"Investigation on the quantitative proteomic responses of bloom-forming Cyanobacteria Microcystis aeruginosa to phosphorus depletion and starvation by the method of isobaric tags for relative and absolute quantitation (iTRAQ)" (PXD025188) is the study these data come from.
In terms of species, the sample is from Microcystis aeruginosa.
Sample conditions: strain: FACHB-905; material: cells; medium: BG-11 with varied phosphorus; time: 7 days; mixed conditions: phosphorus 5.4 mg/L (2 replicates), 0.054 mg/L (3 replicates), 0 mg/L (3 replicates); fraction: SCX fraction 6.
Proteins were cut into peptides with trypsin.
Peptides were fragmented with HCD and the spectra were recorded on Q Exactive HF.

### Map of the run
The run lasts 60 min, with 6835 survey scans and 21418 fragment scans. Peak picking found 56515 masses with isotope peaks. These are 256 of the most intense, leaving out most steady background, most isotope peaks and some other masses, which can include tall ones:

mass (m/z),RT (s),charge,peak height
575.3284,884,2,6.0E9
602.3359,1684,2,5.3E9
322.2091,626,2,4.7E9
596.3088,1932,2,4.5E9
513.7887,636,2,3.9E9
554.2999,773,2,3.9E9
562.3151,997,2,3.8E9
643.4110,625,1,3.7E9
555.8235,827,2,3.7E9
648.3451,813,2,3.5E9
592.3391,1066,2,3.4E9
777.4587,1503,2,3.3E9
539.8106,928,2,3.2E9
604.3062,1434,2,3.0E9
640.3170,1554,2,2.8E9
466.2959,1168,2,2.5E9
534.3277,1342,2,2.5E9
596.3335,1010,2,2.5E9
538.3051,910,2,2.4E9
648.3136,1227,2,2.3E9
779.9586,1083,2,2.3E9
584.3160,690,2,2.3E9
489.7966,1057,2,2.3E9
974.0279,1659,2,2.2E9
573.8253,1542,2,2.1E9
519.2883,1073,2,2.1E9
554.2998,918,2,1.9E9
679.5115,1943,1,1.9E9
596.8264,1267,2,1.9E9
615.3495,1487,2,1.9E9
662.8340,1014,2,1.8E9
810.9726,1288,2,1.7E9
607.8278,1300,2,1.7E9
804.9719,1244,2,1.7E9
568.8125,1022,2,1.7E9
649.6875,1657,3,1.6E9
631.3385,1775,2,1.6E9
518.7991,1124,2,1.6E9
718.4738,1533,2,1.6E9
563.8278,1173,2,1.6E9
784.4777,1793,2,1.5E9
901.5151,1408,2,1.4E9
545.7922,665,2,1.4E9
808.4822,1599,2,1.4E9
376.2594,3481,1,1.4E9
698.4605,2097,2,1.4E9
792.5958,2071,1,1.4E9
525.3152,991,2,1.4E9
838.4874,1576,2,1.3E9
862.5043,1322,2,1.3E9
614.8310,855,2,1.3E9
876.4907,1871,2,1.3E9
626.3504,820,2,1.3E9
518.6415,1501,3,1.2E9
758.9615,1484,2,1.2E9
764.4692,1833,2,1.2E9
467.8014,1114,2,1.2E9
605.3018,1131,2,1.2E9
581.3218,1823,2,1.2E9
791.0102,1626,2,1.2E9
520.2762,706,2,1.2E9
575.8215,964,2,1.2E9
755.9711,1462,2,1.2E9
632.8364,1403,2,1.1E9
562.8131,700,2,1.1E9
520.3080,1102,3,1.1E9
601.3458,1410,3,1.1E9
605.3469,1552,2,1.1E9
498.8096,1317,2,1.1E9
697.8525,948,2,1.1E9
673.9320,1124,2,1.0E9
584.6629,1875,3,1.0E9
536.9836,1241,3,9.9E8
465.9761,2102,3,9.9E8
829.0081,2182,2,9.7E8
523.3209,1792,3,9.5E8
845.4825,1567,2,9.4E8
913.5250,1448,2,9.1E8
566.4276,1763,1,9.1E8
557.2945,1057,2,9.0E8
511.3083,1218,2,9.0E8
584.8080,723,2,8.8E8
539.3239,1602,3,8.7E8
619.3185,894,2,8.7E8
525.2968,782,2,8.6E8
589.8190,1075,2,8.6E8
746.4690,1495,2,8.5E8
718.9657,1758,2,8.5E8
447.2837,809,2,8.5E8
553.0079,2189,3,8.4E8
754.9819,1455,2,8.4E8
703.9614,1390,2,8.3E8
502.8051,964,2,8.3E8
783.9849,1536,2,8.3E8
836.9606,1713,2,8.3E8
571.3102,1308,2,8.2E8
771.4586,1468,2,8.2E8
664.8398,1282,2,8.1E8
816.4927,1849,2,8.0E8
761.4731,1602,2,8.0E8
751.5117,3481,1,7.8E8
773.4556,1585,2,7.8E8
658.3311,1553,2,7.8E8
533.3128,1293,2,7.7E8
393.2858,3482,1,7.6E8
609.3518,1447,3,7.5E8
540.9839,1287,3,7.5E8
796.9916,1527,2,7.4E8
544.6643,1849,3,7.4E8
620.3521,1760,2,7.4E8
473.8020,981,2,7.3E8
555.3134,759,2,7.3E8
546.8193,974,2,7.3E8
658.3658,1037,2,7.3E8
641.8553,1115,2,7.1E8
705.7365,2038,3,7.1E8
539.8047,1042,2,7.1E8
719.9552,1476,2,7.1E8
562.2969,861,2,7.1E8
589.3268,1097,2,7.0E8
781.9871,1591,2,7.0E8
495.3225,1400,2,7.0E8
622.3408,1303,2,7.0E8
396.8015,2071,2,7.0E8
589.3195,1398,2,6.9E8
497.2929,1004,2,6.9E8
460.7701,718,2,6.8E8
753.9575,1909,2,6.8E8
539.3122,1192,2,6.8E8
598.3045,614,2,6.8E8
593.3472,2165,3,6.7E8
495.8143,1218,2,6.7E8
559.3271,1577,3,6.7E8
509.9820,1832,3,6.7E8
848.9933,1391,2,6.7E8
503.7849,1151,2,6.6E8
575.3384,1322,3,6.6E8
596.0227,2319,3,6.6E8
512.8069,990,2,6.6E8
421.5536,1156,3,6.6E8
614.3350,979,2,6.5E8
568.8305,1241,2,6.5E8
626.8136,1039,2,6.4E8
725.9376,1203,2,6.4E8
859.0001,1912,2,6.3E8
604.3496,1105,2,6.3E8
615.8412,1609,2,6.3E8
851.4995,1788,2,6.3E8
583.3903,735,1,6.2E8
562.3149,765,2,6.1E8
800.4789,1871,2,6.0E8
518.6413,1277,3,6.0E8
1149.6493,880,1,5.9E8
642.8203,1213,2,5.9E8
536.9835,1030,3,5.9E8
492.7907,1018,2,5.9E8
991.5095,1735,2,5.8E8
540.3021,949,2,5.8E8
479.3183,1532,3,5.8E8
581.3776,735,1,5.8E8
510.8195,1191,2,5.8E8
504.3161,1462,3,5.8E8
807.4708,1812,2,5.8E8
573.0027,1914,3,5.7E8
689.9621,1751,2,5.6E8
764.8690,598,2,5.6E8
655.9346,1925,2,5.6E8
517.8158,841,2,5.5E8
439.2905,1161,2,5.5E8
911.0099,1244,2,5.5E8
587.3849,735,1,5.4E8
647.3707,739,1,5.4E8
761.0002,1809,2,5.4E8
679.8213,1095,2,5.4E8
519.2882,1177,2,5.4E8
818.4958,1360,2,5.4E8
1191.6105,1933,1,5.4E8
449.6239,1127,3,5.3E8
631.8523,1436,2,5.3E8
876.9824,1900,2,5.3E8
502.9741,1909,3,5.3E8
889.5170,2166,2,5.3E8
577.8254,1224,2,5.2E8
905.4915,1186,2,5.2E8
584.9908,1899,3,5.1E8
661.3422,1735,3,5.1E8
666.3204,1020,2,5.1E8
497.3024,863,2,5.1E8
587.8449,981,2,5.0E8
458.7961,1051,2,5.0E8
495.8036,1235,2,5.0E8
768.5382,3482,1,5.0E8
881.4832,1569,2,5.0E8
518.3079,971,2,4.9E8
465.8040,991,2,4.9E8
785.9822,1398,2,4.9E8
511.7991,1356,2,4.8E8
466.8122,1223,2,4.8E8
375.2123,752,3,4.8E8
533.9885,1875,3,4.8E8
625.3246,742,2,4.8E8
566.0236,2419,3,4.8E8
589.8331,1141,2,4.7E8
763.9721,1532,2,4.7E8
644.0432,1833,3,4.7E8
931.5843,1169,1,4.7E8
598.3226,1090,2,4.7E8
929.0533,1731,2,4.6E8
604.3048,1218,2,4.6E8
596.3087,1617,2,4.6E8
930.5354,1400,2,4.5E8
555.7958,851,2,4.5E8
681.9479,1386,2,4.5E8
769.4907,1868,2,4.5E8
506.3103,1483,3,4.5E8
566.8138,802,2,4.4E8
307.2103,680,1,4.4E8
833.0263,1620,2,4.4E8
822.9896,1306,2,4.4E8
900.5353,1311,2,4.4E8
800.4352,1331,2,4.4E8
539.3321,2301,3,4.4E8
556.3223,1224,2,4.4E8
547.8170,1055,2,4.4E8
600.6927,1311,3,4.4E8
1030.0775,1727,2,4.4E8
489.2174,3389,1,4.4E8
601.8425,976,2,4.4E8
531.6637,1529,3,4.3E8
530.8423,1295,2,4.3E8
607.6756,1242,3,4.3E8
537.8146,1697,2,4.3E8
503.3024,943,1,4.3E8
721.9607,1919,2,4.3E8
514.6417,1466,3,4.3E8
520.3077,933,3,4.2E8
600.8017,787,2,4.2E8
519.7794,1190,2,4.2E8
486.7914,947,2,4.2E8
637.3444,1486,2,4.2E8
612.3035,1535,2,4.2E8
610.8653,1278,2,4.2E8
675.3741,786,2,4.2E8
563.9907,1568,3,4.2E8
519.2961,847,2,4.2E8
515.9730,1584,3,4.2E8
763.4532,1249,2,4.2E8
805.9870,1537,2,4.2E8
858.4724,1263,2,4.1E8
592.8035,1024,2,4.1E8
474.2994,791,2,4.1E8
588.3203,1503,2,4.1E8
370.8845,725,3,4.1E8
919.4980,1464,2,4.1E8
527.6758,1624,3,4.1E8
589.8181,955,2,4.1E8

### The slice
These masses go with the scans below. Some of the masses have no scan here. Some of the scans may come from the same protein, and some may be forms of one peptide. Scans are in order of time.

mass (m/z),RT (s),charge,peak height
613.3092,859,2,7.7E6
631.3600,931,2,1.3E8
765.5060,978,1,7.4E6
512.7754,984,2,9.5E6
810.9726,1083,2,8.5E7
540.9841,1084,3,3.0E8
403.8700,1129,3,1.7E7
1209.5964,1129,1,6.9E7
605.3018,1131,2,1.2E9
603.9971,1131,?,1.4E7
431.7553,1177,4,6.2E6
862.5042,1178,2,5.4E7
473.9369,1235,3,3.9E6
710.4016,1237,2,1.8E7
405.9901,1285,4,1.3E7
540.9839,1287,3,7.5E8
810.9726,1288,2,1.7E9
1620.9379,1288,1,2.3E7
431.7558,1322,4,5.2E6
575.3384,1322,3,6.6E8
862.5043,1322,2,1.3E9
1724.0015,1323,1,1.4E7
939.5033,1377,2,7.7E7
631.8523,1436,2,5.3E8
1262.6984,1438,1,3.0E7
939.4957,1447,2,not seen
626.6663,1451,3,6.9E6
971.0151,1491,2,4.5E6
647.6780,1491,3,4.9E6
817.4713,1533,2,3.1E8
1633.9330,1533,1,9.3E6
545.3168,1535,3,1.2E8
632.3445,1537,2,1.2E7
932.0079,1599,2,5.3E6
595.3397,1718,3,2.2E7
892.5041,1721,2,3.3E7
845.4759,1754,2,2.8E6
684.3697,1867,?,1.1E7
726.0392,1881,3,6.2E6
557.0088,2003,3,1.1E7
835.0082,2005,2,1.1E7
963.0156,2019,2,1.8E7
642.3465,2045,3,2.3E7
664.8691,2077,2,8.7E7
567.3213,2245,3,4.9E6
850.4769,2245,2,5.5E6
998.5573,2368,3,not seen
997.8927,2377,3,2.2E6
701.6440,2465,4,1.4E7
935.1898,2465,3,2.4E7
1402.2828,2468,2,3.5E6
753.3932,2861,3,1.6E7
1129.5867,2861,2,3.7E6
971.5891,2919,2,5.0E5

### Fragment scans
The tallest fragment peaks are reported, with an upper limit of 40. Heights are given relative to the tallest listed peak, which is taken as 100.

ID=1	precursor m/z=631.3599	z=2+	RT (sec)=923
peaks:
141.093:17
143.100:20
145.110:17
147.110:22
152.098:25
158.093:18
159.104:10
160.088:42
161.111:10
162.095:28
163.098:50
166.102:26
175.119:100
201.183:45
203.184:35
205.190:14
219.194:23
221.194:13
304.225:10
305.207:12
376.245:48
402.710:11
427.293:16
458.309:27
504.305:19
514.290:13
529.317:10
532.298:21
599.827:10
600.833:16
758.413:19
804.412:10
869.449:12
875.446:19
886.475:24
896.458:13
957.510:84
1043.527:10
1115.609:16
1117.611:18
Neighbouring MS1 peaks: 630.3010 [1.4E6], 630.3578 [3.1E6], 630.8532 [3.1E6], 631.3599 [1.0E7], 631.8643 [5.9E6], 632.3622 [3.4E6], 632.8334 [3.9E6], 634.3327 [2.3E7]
Peaks accounted for:
- 158.093: y(1)-NH3+
- 175.119: y(1)+
- 376.245: b(1)+
- 458.309: y(4)+
- 504.305: b(2)+
- 758.413: y(7)+
- 804.412: b(5)+
- 869.449: y(8)-NH3+
- 875.446: b(6)+
- 886.475: y(8)+
Top candidate: (itraq8)-AQGNEALVR
Est. probability: 99%

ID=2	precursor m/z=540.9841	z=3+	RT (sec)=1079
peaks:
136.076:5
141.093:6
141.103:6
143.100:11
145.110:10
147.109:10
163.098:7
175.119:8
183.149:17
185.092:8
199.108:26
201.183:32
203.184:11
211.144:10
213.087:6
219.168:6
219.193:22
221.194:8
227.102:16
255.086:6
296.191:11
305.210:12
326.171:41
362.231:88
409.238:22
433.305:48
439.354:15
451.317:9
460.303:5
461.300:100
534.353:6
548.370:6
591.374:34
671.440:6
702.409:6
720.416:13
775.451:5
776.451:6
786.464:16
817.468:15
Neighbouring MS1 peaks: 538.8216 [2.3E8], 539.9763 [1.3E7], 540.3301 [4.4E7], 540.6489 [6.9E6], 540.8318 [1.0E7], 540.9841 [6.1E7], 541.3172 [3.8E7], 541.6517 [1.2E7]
Peaks accounted for:
- 183.149: internal PL-CO
- 185.092: internal DP-CO
- 199.108: internal PE-CO
- 211.144: internal PL
- 213.087: internal DP
- 227.102: internal PE
- 296.191: y(3)-H2O++
- 305.210: tag ion
- 326.171: internal PLD
- 362.231: b(1)+
- 409.238: y(5)-H2O++
- 433.305: a(2)+
- 451.317: y(1)+
- 461.300: b(2)+
- 534.353: y(2)-H2O+
- 591.374: y(3)-H2O+
- 671.440: b(4)+
- 720.416: y(4)-H2O+
- 786.464: b(5)+
- 817.468: y(5)-H2O+
Top candidate: (itraq8)-GVPLDPEGTK(itraq8)
Est. probability: 99%

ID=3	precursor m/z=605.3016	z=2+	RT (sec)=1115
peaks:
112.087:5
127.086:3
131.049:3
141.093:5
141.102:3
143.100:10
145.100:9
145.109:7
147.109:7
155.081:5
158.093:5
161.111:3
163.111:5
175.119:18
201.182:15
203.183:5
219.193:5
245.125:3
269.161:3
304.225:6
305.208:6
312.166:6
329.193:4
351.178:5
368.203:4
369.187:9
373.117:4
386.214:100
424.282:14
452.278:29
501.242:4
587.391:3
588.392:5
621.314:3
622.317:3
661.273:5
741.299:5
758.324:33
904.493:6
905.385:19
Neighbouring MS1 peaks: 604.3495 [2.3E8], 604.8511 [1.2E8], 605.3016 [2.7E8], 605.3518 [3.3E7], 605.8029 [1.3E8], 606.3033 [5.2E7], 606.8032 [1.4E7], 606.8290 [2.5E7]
Peaks accounted for:
- 112.087: immonium R-NH3
- 127.086: internal GP-CO
- 155.081: internal GP
- 158.093: y(1)-NH3+
- 175.119: y(1)+
- 312.166: y(3)-NH3+
- 329.193: y(3)+
- 368.203: y(4)-H2O+
- 369.187: y(4)-NH3+
- 373.117: internal PC(cam)D
- 386.214: y(4)+
- 424.282: a(1)+
- 452.278: b(1)+
- 501.242: y(5)+
- 661.273: y(6)+
- 741.299: y(7)-NH3+
- 758.324: y(7)+
Top candidate: (itraq8)-FPC(cam)DGPGR
Est. probability: 99%

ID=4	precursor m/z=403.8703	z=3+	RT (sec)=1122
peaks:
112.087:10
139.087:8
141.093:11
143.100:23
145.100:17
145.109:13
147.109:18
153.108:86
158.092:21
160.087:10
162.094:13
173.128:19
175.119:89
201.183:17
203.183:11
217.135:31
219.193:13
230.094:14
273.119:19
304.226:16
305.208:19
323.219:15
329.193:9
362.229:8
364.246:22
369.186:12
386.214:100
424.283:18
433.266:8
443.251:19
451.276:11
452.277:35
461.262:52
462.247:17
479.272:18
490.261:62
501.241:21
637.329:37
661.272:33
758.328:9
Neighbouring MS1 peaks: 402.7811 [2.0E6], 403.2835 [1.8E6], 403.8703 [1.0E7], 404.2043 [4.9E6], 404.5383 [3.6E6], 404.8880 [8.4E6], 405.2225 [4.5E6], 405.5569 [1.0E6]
The same neutral mass as scan 3, at another charge and at about the same time. Recurring here: that scan's b(1)+, y(1)+, y(3)+, y(4)+, y(5)+, y(6)+ and y(7)+.
Peaks accounted for:
- 112.087: immonium R-NH3
- 158.092: y(1)-NH3+
- 175.119: y(1)+
- 329.193: y(3)+
- 369.186: y(4)-NH3+
- 386.214: y(4)+
- 424.283: a(1)+
- 452.277: b(1)+
- 501.241: y(5)+
- 661.272: y(6)+
- 758.328: y(7)+
Top candidate: (itraq8)-FPC(cam)DGPGR
Est. probability: 99%

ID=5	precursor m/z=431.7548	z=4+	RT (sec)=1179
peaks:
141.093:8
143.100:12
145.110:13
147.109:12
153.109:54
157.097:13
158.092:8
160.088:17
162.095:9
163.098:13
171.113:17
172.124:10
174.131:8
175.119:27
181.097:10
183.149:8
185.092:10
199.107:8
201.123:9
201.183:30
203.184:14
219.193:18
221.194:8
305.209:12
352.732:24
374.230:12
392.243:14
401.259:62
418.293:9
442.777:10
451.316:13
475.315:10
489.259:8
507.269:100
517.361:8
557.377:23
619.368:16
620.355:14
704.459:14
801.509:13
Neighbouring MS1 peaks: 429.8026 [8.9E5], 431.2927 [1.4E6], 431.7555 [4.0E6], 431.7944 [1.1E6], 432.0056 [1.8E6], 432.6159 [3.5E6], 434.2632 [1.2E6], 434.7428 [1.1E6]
Peaks accounted for:
- 352.732: y(4)-H2O++
- 392.243: b(1)+
- 401.259: y(5)-H2O++
- 451.316: y(1)+
- 489.259: b(2)-H2O+
- 507.269: b(2)+
- 620.355: b(3)+
- 704.459: y(4)-H2O+
- 801.509: y(5)-H2O+
Top candidate: (itraq8)-SDISPTPLTGK(itraq8)
Est. probability: 90%

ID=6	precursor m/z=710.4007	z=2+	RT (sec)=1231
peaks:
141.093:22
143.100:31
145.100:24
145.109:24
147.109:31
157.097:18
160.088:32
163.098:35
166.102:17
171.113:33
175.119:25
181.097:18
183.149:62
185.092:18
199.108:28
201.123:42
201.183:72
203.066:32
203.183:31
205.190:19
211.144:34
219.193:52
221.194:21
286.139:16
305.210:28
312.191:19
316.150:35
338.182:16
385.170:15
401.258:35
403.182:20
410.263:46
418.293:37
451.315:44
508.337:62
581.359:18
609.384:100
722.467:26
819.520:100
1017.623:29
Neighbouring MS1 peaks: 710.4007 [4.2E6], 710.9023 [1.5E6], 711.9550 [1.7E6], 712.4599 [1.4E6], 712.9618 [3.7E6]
Against scan 5, this peptide measures about 304.20 Da lighter. The peaks in common include that scan's y(1)+. Moved by the same mass: scan 5's b(2)+ to 203.066, b(3)+ to 316.150.
Peaks accounted for:
- 203.066: b(2)+
- 286.139: internal SPT
- 305.210: tag ion
- 312.191: internal TPL
- 316.150: b(3)+
- 385.170: b(4)-H2O+
- 401.258: y(5)-H2O++
- 403.182: b(4)+
- 410.263: y(5)++
- 451.315: y(1)+
- 508.337: y(2)+
- 609.384: y(3)+
- 722.467: y(4)+
- 819.520: y(5)+
- 1017.623: y(7)+
Top candidate: SDISPTPLTGK(itraq8)
Est. probability: 99%

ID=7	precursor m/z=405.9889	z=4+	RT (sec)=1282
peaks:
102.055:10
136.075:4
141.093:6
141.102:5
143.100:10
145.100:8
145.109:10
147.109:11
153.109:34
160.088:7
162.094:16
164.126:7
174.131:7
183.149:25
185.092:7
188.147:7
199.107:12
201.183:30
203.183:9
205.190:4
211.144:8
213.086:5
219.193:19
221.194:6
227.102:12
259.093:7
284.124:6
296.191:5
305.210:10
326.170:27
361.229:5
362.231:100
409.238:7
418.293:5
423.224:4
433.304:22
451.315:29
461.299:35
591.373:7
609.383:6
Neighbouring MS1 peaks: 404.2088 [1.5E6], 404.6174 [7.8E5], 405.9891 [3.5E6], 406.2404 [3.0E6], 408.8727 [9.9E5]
Same neutral mass as scan 2, in a different charge state, but 3 min later. Shared peaks include scan 2's b(1)+, b(2)+ and y(1)+.
Peaks accounted for:
- 102.055: immonium E
- 284.124: internal PEG
- 296.191: y(3)-H2O++
- 326.170: internal PLD
- 362.231: b(1)+
- 409.238: y(5)-H2O++
- 423.224: internal PLDP
- 433.304: a(2)+
- 451.315: y(1)+
- 461.299: b(2)+
- 591.373: y(3)-H2O+
- 609.383: y(3)+
Top candidate: (itraq8)-GVPLDPEGTK(itraq8)
Est. probability: 90%

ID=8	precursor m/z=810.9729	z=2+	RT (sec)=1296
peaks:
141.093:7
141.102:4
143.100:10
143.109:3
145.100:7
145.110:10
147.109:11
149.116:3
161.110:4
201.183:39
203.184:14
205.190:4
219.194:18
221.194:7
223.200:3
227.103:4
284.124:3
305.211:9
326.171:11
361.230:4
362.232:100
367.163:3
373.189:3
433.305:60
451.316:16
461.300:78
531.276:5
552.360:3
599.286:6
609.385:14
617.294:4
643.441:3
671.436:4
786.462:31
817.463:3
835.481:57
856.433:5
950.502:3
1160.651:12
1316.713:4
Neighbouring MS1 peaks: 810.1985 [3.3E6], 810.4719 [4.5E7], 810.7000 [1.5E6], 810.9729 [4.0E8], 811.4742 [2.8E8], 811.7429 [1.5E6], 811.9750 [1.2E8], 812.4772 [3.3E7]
Same neutral mass as scan 2, at another charge, but 4 min later. Shared peaks include scan 2's b(1)+, b(2)+, b(4)+, b(5)+ and y(1)+.
Peaks accounted for:
- 227.103: internal PE
- 284.124: internal PEG
- 305.211: tag ion
- 326.171: internal PLD
- 362.232: b(1)+
- 433.305: a(2)+
- 451.316: y(1)+
- 461.300: b(2)+
- 552.360: y(2)+
- 609.385: y(3)+
- 643.441: a(4)+
- 671.436: b(4)+
- 786.462: b(5)+
- 817.463: y(5)-H2O+
- 835.481: y(5)+
- 950.502: y(6)+
- 1160.651: y(8)+
Top candidate: (itraq8)-GVPLDPEGTK(itraq8)
Est. probability: 99%

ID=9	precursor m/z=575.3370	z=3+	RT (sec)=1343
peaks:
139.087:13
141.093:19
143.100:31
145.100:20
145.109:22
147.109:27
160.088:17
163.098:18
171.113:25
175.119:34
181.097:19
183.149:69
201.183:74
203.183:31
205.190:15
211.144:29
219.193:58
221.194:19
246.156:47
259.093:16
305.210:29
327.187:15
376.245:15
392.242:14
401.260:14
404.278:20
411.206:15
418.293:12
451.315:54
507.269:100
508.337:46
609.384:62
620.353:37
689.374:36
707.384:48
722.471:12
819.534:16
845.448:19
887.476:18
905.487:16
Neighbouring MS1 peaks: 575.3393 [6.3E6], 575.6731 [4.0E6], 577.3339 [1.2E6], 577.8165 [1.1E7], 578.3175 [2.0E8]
Same neutral mass as scan 5, at another charge, but 3 min later. The peaks in common include scan 5's b(1)+, b(2)+, b(3)+ and y(1)+.
Peaks accounted for:
- 183.149: internal PL-CO
- 211.144: internal PL
- 246.156: y(2)-NH3++
- 305.210: tag ion
- 392.242: b(1)+
- 401.260: y(5)-H2O++
- 451.315: y(1)+
- 507.269: b(2)+
- 508.337: y(2)+
- 609.384: y(3)+
- 620.353: b(3)+
- 689.374: b(4)-H2O+
- 707.384: b(4)+
- 722.471: y(4)+
- 887.476: b(6)-H2O+
- 905.487: b(6)+
Top candidate: (itraq8)-SDISPTPLTGK(itraq8)
Est. probability: 99%

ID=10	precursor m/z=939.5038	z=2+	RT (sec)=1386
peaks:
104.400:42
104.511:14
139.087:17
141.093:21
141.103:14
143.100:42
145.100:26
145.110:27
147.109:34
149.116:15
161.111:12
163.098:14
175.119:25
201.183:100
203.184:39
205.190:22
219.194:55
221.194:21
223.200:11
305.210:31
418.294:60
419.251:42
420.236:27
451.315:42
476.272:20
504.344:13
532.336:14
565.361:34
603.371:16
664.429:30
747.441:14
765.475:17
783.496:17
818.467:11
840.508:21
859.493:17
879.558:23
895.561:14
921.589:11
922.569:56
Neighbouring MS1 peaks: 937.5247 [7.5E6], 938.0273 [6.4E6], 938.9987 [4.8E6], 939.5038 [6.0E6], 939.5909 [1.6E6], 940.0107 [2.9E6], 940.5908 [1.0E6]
Peaks accounted for:
- 451.315: y(1)+
- 476.272: b(2)+
- 747.441: b(5)+
- 818.467: b(6)+
Top candidate: (itraq8)-GNLSAAAGFGM(ox)EK(itraq8) selected as M+1
Est. probability: 45%
Runners-up: none of these - 55%

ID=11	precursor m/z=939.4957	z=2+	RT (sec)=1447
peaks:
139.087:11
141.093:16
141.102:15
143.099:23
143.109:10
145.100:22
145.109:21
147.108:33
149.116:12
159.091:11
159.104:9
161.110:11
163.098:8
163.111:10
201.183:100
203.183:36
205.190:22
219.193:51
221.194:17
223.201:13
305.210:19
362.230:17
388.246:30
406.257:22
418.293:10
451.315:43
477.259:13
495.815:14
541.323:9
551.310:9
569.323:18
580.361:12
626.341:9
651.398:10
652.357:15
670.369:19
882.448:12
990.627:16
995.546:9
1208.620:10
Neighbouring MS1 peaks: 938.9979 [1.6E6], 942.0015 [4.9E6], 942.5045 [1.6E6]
Peaks accounted for:
- 362.230: b(1)+
- 451.315: y(1)+
- 477.259: b(2)+
- 580.361: y(2)+
- 995.546: y(7)-CH4SO+
Top candidate: (itraq8)-GN(deam)LSAAAGFGM(ox)EK(itraq8)
Est. probability: 40%
Runners-up: none of these - 60%

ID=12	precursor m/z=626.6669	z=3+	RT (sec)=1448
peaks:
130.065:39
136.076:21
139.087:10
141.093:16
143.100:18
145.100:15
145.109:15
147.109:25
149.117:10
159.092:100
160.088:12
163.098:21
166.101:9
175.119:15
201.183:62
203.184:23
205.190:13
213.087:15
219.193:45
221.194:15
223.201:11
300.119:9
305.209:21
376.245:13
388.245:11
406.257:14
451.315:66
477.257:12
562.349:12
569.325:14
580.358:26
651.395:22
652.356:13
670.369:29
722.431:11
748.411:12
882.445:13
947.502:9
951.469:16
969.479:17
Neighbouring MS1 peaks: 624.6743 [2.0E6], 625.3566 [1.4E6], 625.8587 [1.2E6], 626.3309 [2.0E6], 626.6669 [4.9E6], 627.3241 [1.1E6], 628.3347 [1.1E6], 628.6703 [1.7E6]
Peaks accounted for:
- 305.209: tag ion
- 451.315: y(1)+
- 477.257: b(2)+
- 562.349: a(3)+
- 580.358: y(2)+
- 748.411: b(5)+
- 947.502: b(8)+
Top candidate: (itraq8)-GN(deam)LSAAAGFGM(ox)EK(itraq8)
Est. probability: 70%
Runners-up: none of these - 30%

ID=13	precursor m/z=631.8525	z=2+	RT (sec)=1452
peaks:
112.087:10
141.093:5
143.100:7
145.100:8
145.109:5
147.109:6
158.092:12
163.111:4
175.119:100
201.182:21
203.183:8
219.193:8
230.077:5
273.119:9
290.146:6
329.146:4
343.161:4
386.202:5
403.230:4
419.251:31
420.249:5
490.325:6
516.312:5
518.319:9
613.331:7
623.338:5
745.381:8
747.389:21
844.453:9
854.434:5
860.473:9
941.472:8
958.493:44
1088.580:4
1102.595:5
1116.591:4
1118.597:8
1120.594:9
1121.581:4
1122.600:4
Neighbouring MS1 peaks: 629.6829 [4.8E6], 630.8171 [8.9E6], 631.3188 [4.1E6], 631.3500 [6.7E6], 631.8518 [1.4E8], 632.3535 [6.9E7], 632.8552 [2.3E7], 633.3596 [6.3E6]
Peaks accounted for:
- 112.087: immonium R-NH3
- 158.092: y(1)-NH3+
- 175.119: y(1)+
- 230.077: internal DN
- 273.119: y(2)-NH3+
- 290.146: y(2)+
- 329.146: internal VDN
- 343.161: internal DNL
- 386.202: y(3)-NH3+
- 403.230: y(3)+
- 419.251: b(1)+
- 490.325: a(2)+
- 516.312: y(4)+
- 518.319: b(2)+
- 613.331: y(5)-NH3+
- 623.338: parent-NH3++
- 745.381: y(6)+
- 747.389: b(4)+
- 844.453: y(7)+
- 860.473: b(5)+
- 1088.580: b(7)+
Top candidate: (itraq8)-NVDNLLDR
Est. probability: 99%

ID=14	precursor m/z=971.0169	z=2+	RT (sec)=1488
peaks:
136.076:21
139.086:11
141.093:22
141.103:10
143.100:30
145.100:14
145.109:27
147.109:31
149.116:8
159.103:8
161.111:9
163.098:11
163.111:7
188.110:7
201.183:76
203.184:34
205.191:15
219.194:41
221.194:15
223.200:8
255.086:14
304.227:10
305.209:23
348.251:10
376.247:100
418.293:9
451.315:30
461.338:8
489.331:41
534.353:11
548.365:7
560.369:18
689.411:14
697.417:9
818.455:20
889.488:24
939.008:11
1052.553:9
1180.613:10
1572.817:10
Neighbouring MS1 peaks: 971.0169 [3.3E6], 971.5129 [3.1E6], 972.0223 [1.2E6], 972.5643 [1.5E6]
Peaks accounted for:
- 136.076: immonium Y
- 305.209: tag ion
- 348.251: a(1)+
- 376.247: b(1)+
- 451.315: y(1)+
- 461.338: a(2)+
- 489.331: b(2)+
- 534.353: y(2)-CH4SO+
- 560.369: b(3)+
- 689.411: b(4)+
- 697.417: y(3)-CH4SO+
- 818.455: b(5)+
- 889.488: b(6)+
- 939.008: parent-CH4SO++
- 1052.553: b(7)+
- 1180.613: b(8)+
Top candidate: (itraq8)-AIAEEAYQYM(ox)K(itraq8)
Est. probability: 99%

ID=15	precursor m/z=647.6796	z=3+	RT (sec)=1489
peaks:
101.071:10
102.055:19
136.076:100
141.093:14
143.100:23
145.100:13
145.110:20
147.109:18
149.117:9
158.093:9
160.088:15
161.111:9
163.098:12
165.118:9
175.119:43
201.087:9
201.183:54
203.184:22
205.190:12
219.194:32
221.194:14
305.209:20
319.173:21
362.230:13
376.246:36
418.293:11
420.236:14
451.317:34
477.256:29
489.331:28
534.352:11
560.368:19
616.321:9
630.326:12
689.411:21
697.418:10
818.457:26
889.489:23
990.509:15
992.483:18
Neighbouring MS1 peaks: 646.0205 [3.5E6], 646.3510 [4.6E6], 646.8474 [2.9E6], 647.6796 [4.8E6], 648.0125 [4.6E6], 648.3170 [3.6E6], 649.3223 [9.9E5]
The same neutral mass as scan 14, in a different charge state and at about the same time. Recurring here: scan 14's b(1)+, b(2)+, b(3)+, b(4)+, b(5)+, b(6)+ and y(1)+.
Peaks accounted for:
- 101.071: immonium Q
- 102.055: immonium E
- 136.076: immonium Y
- 305.209: tag ion
- 376.246: b(1)+
- 451.317: y(1)+
- 489.331: b(2)+
- 534.352: y(2)-CH4SO+
- 560.368: b(3)+
- 689.411: b(4)+
- 697.418: y(3)-CH4SO+
- 818.457: b(5)+
- 889.489: b(6)+
Top candidate: (itraq8)-AIAEEAYQYM(ox)K(itraq8)
Est. probability: 99%

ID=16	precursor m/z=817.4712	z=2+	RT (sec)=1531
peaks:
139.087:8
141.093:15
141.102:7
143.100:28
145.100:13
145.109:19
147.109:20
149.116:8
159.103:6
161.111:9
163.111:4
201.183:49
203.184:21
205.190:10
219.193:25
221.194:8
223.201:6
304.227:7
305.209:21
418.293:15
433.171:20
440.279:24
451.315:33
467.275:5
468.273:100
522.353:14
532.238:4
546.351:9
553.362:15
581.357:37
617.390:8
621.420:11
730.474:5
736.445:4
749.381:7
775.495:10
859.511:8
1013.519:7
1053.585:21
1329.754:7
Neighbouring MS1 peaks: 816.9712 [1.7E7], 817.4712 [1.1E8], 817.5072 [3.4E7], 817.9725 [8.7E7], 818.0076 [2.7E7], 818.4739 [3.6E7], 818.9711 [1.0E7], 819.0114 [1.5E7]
Peaks accounted for:
- 305.209: tag ion
- 433.171: internal PGYD
- 440.279: a(1)+
- 451.315: y(1)+
- 468.273: b(1)+
- 522.353: y(2)+
- 532.238: internal PGYDV
- 553.362: a(2)+
- 581.357: b(2)+
- 621.420: y(3)+
- 736.445: y(4)+
- 1013.519: b(6)+
- 1053.585: y(7)+
Top candidate: (itraq8)-YLPGYDVAK(itraq8)
Est. probability: 99%

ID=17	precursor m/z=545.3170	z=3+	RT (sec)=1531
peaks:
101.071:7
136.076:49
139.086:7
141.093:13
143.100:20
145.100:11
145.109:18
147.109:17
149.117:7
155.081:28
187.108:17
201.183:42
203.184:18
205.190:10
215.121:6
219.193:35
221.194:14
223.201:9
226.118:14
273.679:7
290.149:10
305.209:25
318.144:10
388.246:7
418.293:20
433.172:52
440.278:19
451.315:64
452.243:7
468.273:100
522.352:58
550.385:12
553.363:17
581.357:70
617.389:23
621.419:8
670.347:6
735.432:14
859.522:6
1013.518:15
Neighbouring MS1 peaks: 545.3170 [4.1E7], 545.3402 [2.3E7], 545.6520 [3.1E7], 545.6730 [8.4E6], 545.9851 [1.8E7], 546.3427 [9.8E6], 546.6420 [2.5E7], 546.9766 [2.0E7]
The same neutral mass as scan 16, at another charge and at about the same time. Recurring here: scan 16's b(1)+, b(2)+, b(6)+, y(1)+, y(2)+ and y(3)+.
Peaks accounted for:
- 136.076: immonium Y
- 155.081: internal PG
- 305.209: tag ion
- 318.144: internal PGY
- 433.172: internal PGYD
- 440.278: a(1)+
- 451.315: y(1)+
- 468.273: b(1)+
- 522.352: y(2)+
- 553.363: a(2)+
- 581.357: b(2)+
- 621.419: y(3)+
- 735.432: b(4)+
- 1013.518: b(6)+
Top candidate: (itraq8)-YLPGYDVAK(itraq8)
Est. probability: 99%

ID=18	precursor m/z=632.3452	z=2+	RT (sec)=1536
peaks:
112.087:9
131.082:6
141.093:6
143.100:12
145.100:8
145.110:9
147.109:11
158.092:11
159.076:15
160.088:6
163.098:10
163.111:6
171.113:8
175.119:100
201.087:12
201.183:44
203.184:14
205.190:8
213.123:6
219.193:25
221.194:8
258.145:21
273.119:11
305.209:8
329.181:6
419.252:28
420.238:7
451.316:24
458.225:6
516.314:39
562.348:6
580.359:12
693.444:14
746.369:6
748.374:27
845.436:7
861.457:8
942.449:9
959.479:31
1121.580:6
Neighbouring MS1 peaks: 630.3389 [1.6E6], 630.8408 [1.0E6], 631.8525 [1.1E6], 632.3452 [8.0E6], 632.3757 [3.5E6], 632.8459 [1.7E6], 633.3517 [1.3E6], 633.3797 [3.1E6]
Against scan 13, the neutral mass is about 0.99 Da heavier. Shared peaks include scan 13's b(1)+, y(1)+ and y(4)+. Shifted by that mass: scan 13's b(4)+ to 748.374, b(5)+ to 861.457, y(6)+ to 746.369, y(7)+ to 845.436.
Peaks accounted for:
- 112.087: immonium R-NH3
- 158.092: y(1)-NH3+
- 175.119: y(1)+
- 273.119: y(2)-NH3+
- 419.252: b(1)+
- 516.314: y(4)+
- 746.369: y(6)+
- 748.374: b(4)+
- 845.436: y(7)+
- 861.457: b(5)+
Top candidate: (itraq8)-NVDN(deam)LLDR
Est. probability: 99%

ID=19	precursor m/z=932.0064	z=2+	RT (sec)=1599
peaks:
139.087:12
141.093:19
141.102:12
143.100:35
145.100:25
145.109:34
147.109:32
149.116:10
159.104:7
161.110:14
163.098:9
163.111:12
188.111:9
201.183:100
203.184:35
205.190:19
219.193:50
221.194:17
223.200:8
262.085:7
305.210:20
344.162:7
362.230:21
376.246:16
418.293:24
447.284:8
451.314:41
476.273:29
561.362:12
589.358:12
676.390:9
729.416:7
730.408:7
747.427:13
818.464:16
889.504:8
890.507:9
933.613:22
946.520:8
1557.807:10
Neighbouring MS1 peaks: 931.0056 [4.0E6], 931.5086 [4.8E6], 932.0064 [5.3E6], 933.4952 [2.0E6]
Peaks accounted for:
- 305.210: tag ion
- 362.230: b(1)+
- 451.314: y(1)+
- 476.273: b(2)+
- 561.362: a(3)+
- 589.358: b(3)+
- 676.390: b(4)+
- 729.416: b(5)-H2O+
- 747.427: b(5)+
- 818.464: b(6)+
- 889.504: b(7)+
- 890.507: b(7)+ 13C
- 946.520: b(8)+
Top candidate: (itraq8)-GNLSAAAGFGMEK(itraq8) selected as M+2
Est. probability: 99%

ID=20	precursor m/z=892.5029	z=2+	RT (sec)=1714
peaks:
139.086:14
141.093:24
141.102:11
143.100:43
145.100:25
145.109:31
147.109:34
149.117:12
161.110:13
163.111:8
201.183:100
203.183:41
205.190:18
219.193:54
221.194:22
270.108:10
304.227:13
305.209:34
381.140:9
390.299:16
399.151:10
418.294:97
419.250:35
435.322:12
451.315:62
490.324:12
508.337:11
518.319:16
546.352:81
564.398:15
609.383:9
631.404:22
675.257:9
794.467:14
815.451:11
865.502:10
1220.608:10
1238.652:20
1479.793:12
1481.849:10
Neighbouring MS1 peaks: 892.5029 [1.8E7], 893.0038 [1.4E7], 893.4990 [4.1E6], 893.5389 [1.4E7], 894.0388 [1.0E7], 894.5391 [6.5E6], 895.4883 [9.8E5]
Peaks accounted for:
- 270.108: internal PGD
- 305.209: tag ion
- 390.299: a(1)+
- 399.151: internal PGDE
- 418.294: b(1)+
- 451.315: y(1)+
- 546.352: b(2)+
- 564.398: y(2)+
- 675.257: internal PGDEFE
- 815.451: b(5)+
- 1220.608: b(8)+
- 1238.652: y(8)+
Top candidate: (itraq8)-LQPGDEFEIK(itraq8)
Est. probability: 99%

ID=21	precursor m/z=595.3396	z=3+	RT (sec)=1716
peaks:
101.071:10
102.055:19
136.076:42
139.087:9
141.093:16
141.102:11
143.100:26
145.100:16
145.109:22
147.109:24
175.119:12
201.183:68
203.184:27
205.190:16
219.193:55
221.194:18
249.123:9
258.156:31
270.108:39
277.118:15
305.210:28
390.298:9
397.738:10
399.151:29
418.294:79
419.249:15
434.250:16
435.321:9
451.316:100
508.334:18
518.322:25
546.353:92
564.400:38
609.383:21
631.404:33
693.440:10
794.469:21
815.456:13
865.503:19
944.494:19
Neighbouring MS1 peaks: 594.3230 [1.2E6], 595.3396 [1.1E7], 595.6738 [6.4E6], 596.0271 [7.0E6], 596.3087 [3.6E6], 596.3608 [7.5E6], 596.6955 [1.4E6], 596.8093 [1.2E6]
Same neutral mass as scan 20, at another charge and at about the same time. The peaks in common include scan 20's b(1)+, b(2)+, b(5)+, y(1)+ and y(2)+.
Peaks accounted for:
- 101.071: immonium Q
- 102.055: immonium E
- 270.108: internal PGD
- 305.210: tag ion
- 390.298: a(1)+
- 399.151: internal PGDE
- 418.294: b(1)+
- 451.316: y(1)+
- 546.353: b(2)+
- 564.400: y(2)+
- 693.440: y(3)+
- 815.456: b(5)+
- 944.494: b(6)+
Top candidate: (itraq8)-LQPGDEFEIK(itraq8)
Est. probability: 99%

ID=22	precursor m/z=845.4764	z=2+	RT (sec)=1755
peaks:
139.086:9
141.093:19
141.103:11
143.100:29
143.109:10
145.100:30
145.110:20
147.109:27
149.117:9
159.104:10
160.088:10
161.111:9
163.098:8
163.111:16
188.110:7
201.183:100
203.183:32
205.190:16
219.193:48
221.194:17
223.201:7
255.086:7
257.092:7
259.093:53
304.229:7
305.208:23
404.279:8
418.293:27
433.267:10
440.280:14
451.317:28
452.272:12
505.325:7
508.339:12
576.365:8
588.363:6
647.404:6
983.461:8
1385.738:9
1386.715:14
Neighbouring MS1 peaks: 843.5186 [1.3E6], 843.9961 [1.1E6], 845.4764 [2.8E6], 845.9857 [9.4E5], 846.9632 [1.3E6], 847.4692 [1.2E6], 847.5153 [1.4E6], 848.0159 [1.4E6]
Peaks accounted for:
- 418.293: b(1)+
- 451.317: y(1)+
- 505.325: b(2)+
- 576.365: b(3)+
- 647.404: b(4)+
Top candidate: (itraq8)-LSAAAGFGMEK(itraq8)
Est. probability: 75%
Runners-up: none of these - 25%

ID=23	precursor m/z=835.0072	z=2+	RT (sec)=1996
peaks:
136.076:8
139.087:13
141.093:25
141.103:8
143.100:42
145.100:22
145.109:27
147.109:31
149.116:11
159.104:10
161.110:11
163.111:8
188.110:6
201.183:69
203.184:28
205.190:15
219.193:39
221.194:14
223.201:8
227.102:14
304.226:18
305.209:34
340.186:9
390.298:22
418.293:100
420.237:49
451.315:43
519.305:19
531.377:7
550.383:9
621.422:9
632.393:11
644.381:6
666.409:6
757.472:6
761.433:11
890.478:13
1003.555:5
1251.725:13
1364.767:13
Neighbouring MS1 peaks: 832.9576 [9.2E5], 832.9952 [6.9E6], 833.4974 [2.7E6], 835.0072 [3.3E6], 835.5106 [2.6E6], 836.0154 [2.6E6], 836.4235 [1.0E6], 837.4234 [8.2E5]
Peaks accounted for:
- 136.076: immonium Y
- 305.209: tag ion
- 340.186: internal PEI
- 390.298: a(1)+
- 418.293: b(1)+
- 451.315: y(1)+
- 550.383: y(2)+
- 621.422: y(3)+
- 644.381: b(3)+
- 757.472: b(4)+
- 1251.725: y(8)+
Top candidate: (itraq8)-LPEIYQAVK(itraq8)
Est. probability: 99%

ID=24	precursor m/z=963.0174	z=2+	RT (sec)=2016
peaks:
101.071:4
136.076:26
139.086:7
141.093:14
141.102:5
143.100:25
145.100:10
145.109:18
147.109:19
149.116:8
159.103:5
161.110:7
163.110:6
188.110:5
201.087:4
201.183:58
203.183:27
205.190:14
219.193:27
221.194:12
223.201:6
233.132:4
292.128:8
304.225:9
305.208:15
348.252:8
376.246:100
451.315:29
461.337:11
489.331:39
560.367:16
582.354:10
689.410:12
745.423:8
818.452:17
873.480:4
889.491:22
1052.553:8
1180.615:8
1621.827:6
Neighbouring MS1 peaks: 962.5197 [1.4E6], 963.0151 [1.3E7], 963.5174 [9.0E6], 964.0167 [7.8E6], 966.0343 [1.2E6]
Relative to scan 15, this peptide measures about 16.00 Da lighter. Shared peaks include scan 15's b(1)+, b(2)+, b(3)+, b(4)+, b(5)+, b(6)+ and y(1)+.
Peaks accounted for:
- 101.071: immonium Q
- 136.076: immonium Y
- 201.087: internal AE
- 292.128: internal YQ
- 305.208: tag ion
- 348.252: a(1)+
- 376.246: b(1)+
- 451.315: y(1)+
- 461.337: a(2)+
- 489.331: b(2)+
- 560.367: b(3)+
- 582.354: y(2)+
- 689.410: b(4)+
- 745.423: y(3)+
- 818.452: b(5)+
- 873.480: y(4)+
- 889.491: b(6)+
- 1052.553: b(7)+
- 1180.615: b(8)+
Top candidate: (itraq8)-AIAEEAYQYMK(itraq8)
Est. probability: 99%

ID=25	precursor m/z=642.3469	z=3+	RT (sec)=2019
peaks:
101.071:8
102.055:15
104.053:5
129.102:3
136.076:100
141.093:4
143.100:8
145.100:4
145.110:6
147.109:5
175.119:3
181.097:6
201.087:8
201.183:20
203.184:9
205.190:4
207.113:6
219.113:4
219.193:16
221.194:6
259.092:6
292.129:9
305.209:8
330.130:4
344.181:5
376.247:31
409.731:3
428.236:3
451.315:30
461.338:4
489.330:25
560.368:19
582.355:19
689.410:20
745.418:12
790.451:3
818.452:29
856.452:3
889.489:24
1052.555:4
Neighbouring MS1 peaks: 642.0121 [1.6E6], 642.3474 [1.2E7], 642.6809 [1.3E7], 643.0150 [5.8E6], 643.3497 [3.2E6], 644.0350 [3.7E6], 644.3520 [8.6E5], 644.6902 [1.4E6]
The same neutral mass as scan 24, at another charge and at about the same time. Recurring here: scan 24's b(3)+, b(4)+, b(5)+, b(6)+, b(7)+, y(1)+, y(2)+ and y(3)+.
Peaks accounted for:
- 101.071: immonium Q
- 102.055: immonium E
- 104.053: immonium M
- 136.076: immonium Y
- 201.087: internal AE
- 259.092: internal EE
- 292.129: internal YQ
- 305.209: tag ion
- 330.130: internal AEE
- 376.247: b(1)+
- 451.315: y(1)+
- 461.338: a(2)+
- 489.330: b(2)+
- 560.368: b(3)+
- 582.355: y(2)+
- 689.410: b(4)+
- 745.418: y(3)+
- 790.451: a(5)+
- 818.452: b(5)+
- 856.452: y(4)-NH3+
- 889.489: b(6)+
- 1052.555: b(7)+
Top candidate: (itraq8)-AIAEEAYQYMK(itraq8)
Est. probability: 99%

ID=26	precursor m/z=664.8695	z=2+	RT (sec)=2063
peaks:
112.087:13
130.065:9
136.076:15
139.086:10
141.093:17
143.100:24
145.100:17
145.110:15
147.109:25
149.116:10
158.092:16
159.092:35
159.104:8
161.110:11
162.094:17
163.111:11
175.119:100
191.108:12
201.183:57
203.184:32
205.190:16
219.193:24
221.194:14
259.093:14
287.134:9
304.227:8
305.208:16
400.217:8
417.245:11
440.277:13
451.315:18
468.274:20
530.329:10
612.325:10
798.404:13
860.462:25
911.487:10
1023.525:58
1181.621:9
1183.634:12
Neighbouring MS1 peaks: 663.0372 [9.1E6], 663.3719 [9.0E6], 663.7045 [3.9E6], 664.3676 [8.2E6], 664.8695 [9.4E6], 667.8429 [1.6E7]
Peaks accounted for:
- 112.087: immonium R-NH3
- 136.076: immonium Y
- 158.092: y(1)-NH3+
- 159.092: immonium W
- 175.119: y(1)+
- 287.134: y(2)-NH3+
- 400.217: y(3)-NH3+
- 417.245: y(3)+
- 440.277: a(1)+
- 468.274: b(1)+
- 530.329: y(4)+
- 612.325: b(3)+
- 798.404: b(4)+
- 860.462: y(7)+
- 911.487: b(5)+
Top candidate: (itraq8)-YGSWLLER selected as M+1
Est. probability: 98%

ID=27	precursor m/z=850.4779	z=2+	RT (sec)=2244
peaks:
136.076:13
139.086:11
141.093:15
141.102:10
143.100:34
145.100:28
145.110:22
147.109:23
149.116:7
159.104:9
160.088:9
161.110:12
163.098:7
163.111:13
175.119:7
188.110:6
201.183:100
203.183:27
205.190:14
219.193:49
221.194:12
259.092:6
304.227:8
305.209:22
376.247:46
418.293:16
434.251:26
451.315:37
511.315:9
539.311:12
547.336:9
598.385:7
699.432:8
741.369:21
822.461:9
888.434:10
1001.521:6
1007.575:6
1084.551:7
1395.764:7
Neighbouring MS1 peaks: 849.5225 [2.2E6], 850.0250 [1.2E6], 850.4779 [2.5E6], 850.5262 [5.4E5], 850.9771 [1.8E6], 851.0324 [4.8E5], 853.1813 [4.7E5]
Peaks accounted for:
- 136.076: immonium Y
- 305.209: tag ion
- 376.247: b(1)+
- 451.315: y(1)+
- 511.315: a(2)+
- 539.311: b(2)+
- 598.385: y(2)+
- 699.432: y(3)+
- 741.369: b(4)+
- 888.434: b(5)+
- 1001.521: b(6)+
- 1084.551: b(7)-H2O+
Top candidate: (itraq8)-AYSDFLTFK(itraq8)
Est. probability: 99%

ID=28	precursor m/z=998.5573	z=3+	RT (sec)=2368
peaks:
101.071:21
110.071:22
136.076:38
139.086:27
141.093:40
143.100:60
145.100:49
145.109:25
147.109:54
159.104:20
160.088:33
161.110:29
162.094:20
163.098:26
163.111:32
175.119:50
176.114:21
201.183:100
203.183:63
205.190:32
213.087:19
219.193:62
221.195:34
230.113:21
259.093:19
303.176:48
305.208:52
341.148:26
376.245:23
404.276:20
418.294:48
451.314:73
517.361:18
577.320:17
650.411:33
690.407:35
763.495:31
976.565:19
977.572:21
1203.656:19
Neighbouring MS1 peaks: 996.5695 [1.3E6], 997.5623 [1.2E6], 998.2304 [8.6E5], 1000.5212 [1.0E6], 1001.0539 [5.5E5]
Peaks accounted for:
- 101.071: immonium Q
- 418.294: b(1)+
- 451.314: y(1)+
- 517.361: b(2)+
- 650.411: y(3)+
- 763.495: y(4)+
- 977.572: b(6)+
- 1203.656: b(8)+
Top candidate: (itraq8)-LVTIN(deam)MPEPDQLTQTEILAQK(itraq8) selected as M+2
Est. probability: 65%
Runners-up: (itraq8)-LVTINMPEPDQLTQTEILAQK(itraq8) selected as M+3 - 5%; none of these - 30%

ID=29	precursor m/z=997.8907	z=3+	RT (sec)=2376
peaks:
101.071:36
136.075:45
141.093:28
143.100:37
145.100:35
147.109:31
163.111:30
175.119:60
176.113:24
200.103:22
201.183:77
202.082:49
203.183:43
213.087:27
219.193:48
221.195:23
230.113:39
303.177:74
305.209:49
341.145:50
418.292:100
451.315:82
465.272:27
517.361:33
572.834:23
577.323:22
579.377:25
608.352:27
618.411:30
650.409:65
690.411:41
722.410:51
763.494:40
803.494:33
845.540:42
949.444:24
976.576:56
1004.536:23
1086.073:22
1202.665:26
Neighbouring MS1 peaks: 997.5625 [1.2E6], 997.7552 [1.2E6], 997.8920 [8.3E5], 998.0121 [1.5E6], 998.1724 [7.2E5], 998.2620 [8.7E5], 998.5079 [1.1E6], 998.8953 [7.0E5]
Peaks accounted for:
- 101.071: immonium Q
- 305.209: tag ion
- 341.145: internal PDQ
- 418.292: b(1)+
- 451.315: y(1)+
- 517.361: b(2)+
- 579.377: y(2)+
- 618.411: b(3)+
- 650.409: y(3)+
- 763.494: y(4)+
- 845.540: b(5)+
- 976.576: b(6)+
- 1202.665: b(8)+
Top candidate: (itraq8)-LVTINMPEPDQLTQTEILAQK(itraq8) selected as M+1
Est. probability: 90%

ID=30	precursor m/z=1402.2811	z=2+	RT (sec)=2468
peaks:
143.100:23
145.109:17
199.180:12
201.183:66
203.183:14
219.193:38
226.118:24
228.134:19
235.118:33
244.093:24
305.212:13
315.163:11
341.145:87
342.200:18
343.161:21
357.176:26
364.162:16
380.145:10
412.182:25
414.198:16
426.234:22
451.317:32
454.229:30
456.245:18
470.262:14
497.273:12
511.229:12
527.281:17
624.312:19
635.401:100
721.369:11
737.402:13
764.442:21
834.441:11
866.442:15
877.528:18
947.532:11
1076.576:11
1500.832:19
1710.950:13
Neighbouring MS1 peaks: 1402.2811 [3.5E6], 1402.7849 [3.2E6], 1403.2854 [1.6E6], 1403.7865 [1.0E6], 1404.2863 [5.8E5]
Peaks accounted for:
- 199.180: a(2)+
- 228.134: internal AGV
- 244.093: internal DAG
- 305.212: tag ion
- 341.145: internal PQD
- 342.200: b(3)+
- 343.161: internal DAGV
- 357.176: internal QDI
- 364.162: internal PHE
- 412.182: internal APQD
- 451.317: y(1)+
- 454.229: internal PQDI
- 470.262: b(5)+
- 511.229: internal PHEF
- 624.312: internal PHEFI
- 635.401: y(3)+
- 721.369: internal PLPHEF
- 764.442: y(4)+
- 877.528: y(5)+
- 1500.832: y(10)+
- 1710.950: y(12)+
Top candidate: LLDAGVAPQDIPLPHEFILEPSK(itraq8)
Est. probability: 90%

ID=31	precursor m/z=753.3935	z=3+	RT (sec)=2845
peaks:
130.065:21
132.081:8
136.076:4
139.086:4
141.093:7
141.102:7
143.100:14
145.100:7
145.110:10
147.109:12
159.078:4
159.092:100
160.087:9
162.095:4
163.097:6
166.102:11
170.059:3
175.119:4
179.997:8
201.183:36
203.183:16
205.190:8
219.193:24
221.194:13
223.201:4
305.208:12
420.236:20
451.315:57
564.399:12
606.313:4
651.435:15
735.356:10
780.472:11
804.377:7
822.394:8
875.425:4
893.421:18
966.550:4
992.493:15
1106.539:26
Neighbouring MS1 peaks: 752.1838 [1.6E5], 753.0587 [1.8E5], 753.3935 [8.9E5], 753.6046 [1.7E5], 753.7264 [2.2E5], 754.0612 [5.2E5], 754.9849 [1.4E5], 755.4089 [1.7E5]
Peaks accounted for:
- 159.092: immonium W
- 305.208: tag ion
- 420.236: b(1)+
- 451.315: y(1)+
- 564.399: y(2)+
- 606.313: b(2)+
- 651.435: y(3)+
- 735.356: b(3)+
- 780.472: y(4)+
- 804.377: b(4)-H2O+
- 822.394: b(4)+
- 893.421: b(5)+
- 966.550: y(5)+
- 992.493: b(6)+
- 1106.539: b(7)+
Top candidate: (itraq8)-DWESAVNWWESIK(itraq8)
Est. probability: 99%

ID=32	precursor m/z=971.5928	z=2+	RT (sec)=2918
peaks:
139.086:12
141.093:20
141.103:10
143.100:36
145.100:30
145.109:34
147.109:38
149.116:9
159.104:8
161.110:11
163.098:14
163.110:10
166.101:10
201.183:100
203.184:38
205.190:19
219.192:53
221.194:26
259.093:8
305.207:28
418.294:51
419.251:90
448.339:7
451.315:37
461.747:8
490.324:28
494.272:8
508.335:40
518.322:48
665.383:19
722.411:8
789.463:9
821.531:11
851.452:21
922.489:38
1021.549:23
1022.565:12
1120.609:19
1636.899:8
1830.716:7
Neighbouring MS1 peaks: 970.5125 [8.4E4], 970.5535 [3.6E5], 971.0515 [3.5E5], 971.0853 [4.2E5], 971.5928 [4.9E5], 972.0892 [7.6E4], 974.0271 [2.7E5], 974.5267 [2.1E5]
Peaks accounted for:
- 305.207: tag ion
- 419.251: b(1)+
- 451.315: y(1)+
- 490.324: a(2)+
- 508.335: y(2)+
- 518.322: b(2)+
- 665.383: b(3)+
- 722.411: b(4)+
- 821.531: y(5)+
- 851.452: b(5)+
- 922.489: b(6)+
- 1021.549: b(7)+
- 1120.609: b(8)+
Top candidate: (itraq8)-NVFGEAVVSLLGK(itraq8) selected as M+1
Est. probability: 90%

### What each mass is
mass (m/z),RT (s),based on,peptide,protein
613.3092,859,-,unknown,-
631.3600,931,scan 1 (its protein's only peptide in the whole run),(itraq8)-AQGNEALVR,Uncharacterized protein (B0JWK1) (rests on one peptide)
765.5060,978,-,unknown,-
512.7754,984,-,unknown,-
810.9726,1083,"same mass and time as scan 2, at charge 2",(itraq8)-GVPLDPEGTK(itraq8),Transcriptional regulator (B0JU03)
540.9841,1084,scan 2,(itraq8)-GVPLDPEGTK(itraq8),Transcriptional regulator (B0JU03)
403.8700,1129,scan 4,(itraq8)-FPC(cam)DGPGR,psaA
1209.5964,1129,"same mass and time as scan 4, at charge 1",(itraq8)-FPC(cam)DGPGR,psaA
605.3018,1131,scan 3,(itraq8)-FPC(cam)DGPGR,psaA
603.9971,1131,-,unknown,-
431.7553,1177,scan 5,(itraq8)-SDISPTPLTGK(itraq8),Transcriptional regulator (B0JU03)
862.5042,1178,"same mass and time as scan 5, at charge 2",(itraq8)-SDISPTPLTGK(itraq8),Transcriptional regulator (B0JU03)
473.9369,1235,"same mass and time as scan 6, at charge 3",SDISPTPLTGK(itraq8),Transcriptional regulator (B0JU03)
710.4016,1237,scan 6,SDISPTPLTGK(itraq8),Transcriptional regulator (B0JU03)
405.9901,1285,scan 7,(itraq8)-GVPLDPEGTK(itraq8),Transcriptional regulator (B0JU03)
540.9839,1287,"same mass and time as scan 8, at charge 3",(itraq8)-GVPLDPEGTK(itraq8),Transcriptional regulator (B0JU03)
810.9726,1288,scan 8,(itraq8)-GVPLDPEGTK(itraq8),Transcriptional regulator (B0JU03)
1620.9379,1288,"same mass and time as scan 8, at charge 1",(itraq8)-GVPLDPEGTK(itraq8),Transcriptional regulator (B0JU03)
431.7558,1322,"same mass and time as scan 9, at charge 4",(itraq8)-SDISPTPLTGK(itraq8),Transcriptional regulator (B0JU03)
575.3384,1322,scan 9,(itraq8)-SDISPTPLTGK(itraq8),Transcriptional regulator (B0JU03)
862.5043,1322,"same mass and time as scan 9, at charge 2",(itraq8)-SDISPTPLTGK(itraq8),Transcriptional regulator (B0JU03)
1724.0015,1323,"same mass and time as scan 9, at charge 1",(itraq8)-SDISPTPLTGK(itraq8),Transcriptional regulator (B0JU03)
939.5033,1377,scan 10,(itraq8)-GNLSAAAGFGM(ox)EK(itraq8) selected as M+1 (only a guess),"Transketolase (B0JKF0), if the peptide is right"
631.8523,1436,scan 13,(itraq8)-NVDNLLDR,psaA
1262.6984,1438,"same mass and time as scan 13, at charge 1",(itraq8)-NVDNLLDR,psaA
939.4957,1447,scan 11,(itraq8)-GN(deam)LSAAAGFGM(ox)EK(itraq8) (only a guess),"Transketolase (B0JKF0), if the peptide is right"
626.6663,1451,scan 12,(itraq8)-GN(deam)LSAAAGFGM(ox)EK(itraq8) (uncertain),"Transketolase (B0JKF0), if the peptide is right"
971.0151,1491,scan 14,(itraq8)-AIAEEAYQYM(ox)K(itraq8),leuC
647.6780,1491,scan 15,(itraq8)-AIAEEAYQYM(ox)K(itraq8),leuC
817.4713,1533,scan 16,(itraq8)-YLPGYDVAK(itraq8),Transketolase (B0JKF0)
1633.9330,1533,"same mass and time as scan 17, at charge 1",(itraq8)-YLPGYDVAK(itraq8),Transketolase (B0JKF0)
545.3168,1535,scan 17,(itraq8)-YLPGYDVAK(itraq8),Transketolase (B0JKF0)
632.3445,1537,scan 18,(itraq8)-NVDN(deam)LLDR,psaA
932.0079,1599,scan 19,(itraq8)-GNLSAAAGFGMEK(itraq8) selected as M+2,Transketolase (B0JKF0)
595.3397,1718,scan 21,(itraq8)-LQPGDEFEIK(itraq8),Transcriptional regulator (B0JU03)
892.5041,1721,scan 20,(itraq8)-LQPGDEFEIK(itraq8),Transcriptional regulator (B0JU03)
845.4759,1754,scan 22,(itraq8)-LSAAAGFGMEK(itraq8) (uncertain),"Transketolase (B0JKF0), if the peptide is right"
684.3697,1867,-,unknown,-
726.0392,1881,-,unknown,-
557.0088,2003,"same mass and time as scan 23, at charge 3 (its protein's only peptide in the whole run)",(itraq8)-LPEIYQAVK(itraq8),lpxD (rests on one peptide)
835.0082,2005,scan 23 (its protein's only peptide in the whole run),(itraq8)-LPEIYQAVK(itraq8),lpxD (rests on one peptide)
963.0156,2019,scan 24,(itraq8)-AIAEEAYQYMK(itraq8),leuC
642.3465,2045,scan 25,(itraq8)-AIAEEAYQYMK(itraq8),leuC
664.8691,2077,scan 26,(itraq8)-YGSWLLER selected as M+1,Transketolase (B0JKF0)
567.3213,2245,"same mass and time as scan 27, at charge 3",(itraq8)-AYSDFLTFK(itraq8),psaA
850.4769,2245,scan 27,(itraq8)-AYSDFLTFK(itraq8),psaA
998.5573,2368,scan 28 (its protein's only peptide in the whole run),(itraq8)-LVTIN(deam)MPEPDQLTQTEILAQK(itraq8) selected as M+2 (uncertain),"gvpN, if the peptide is right (rests on one peptide)"
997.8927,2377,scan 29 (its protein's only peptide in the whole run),(itraq8)-LVTINMPEPDQLTQTEILAQK(itraq8) selected as M+1,gvpN (rests on one peptide)
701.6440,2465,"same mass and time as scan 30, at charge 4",LLDAGVAPQDIPLPHEFILEPSK(itraq8),psaA
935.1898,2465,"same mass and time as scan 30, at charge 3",LLDAGVAPQDIPLPHEFILEPSK(itraq8),psaA
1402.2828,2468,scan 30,LLDAGVAPQDIPLPHEFILEPSK(itraq8),psaA
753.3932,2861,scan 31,(itraq8)-DWESAVNWWESIK(itraq8),leuC
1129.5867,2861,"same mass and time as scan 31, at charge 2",(itraq8)-DWESAVNWWESIK(itraq8),leuC
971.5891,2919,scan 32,(itraq8)-NVFGEAVVSLLGK(itraq8) selected as M+1,Transketolase (B0JKF0)

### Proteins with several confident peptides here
- Scans 2, 5, 6, 7, 8, 9, 20 and 21: 3 peptides of Transcriptional regulator (MAE_13690, B0JU03). These scans cover residues 2-12, 60-69 and 100-109 of its 128 residues.
- Scans 3, 4, 13, 18, 27 and 30: 4 peptides of Photosystem I P700 chlorophyll a apoprotein A1 (psaA, B0JUY0). These scans cover residues 224-246, 268-276, 419-426 and 570-577 of its 749 residues.
- Scans 14, 15, 24, 25 and 31: 2 peptides of 3-isopropylmalate dehydratase large subunit (leuC, B0JY97). These scans cover residues 253-265 and 315-325 of its 466 residues.
- Scans 16, 17, 19, 26 and 32: 4 peptides of Transketolase (MAE_61820, B0JKF0). These scans cover residues 206-214, 318-330, 373-385 and 584-591 of its 633 residues. Scans 10, 11, 12 and 22 may belong here too.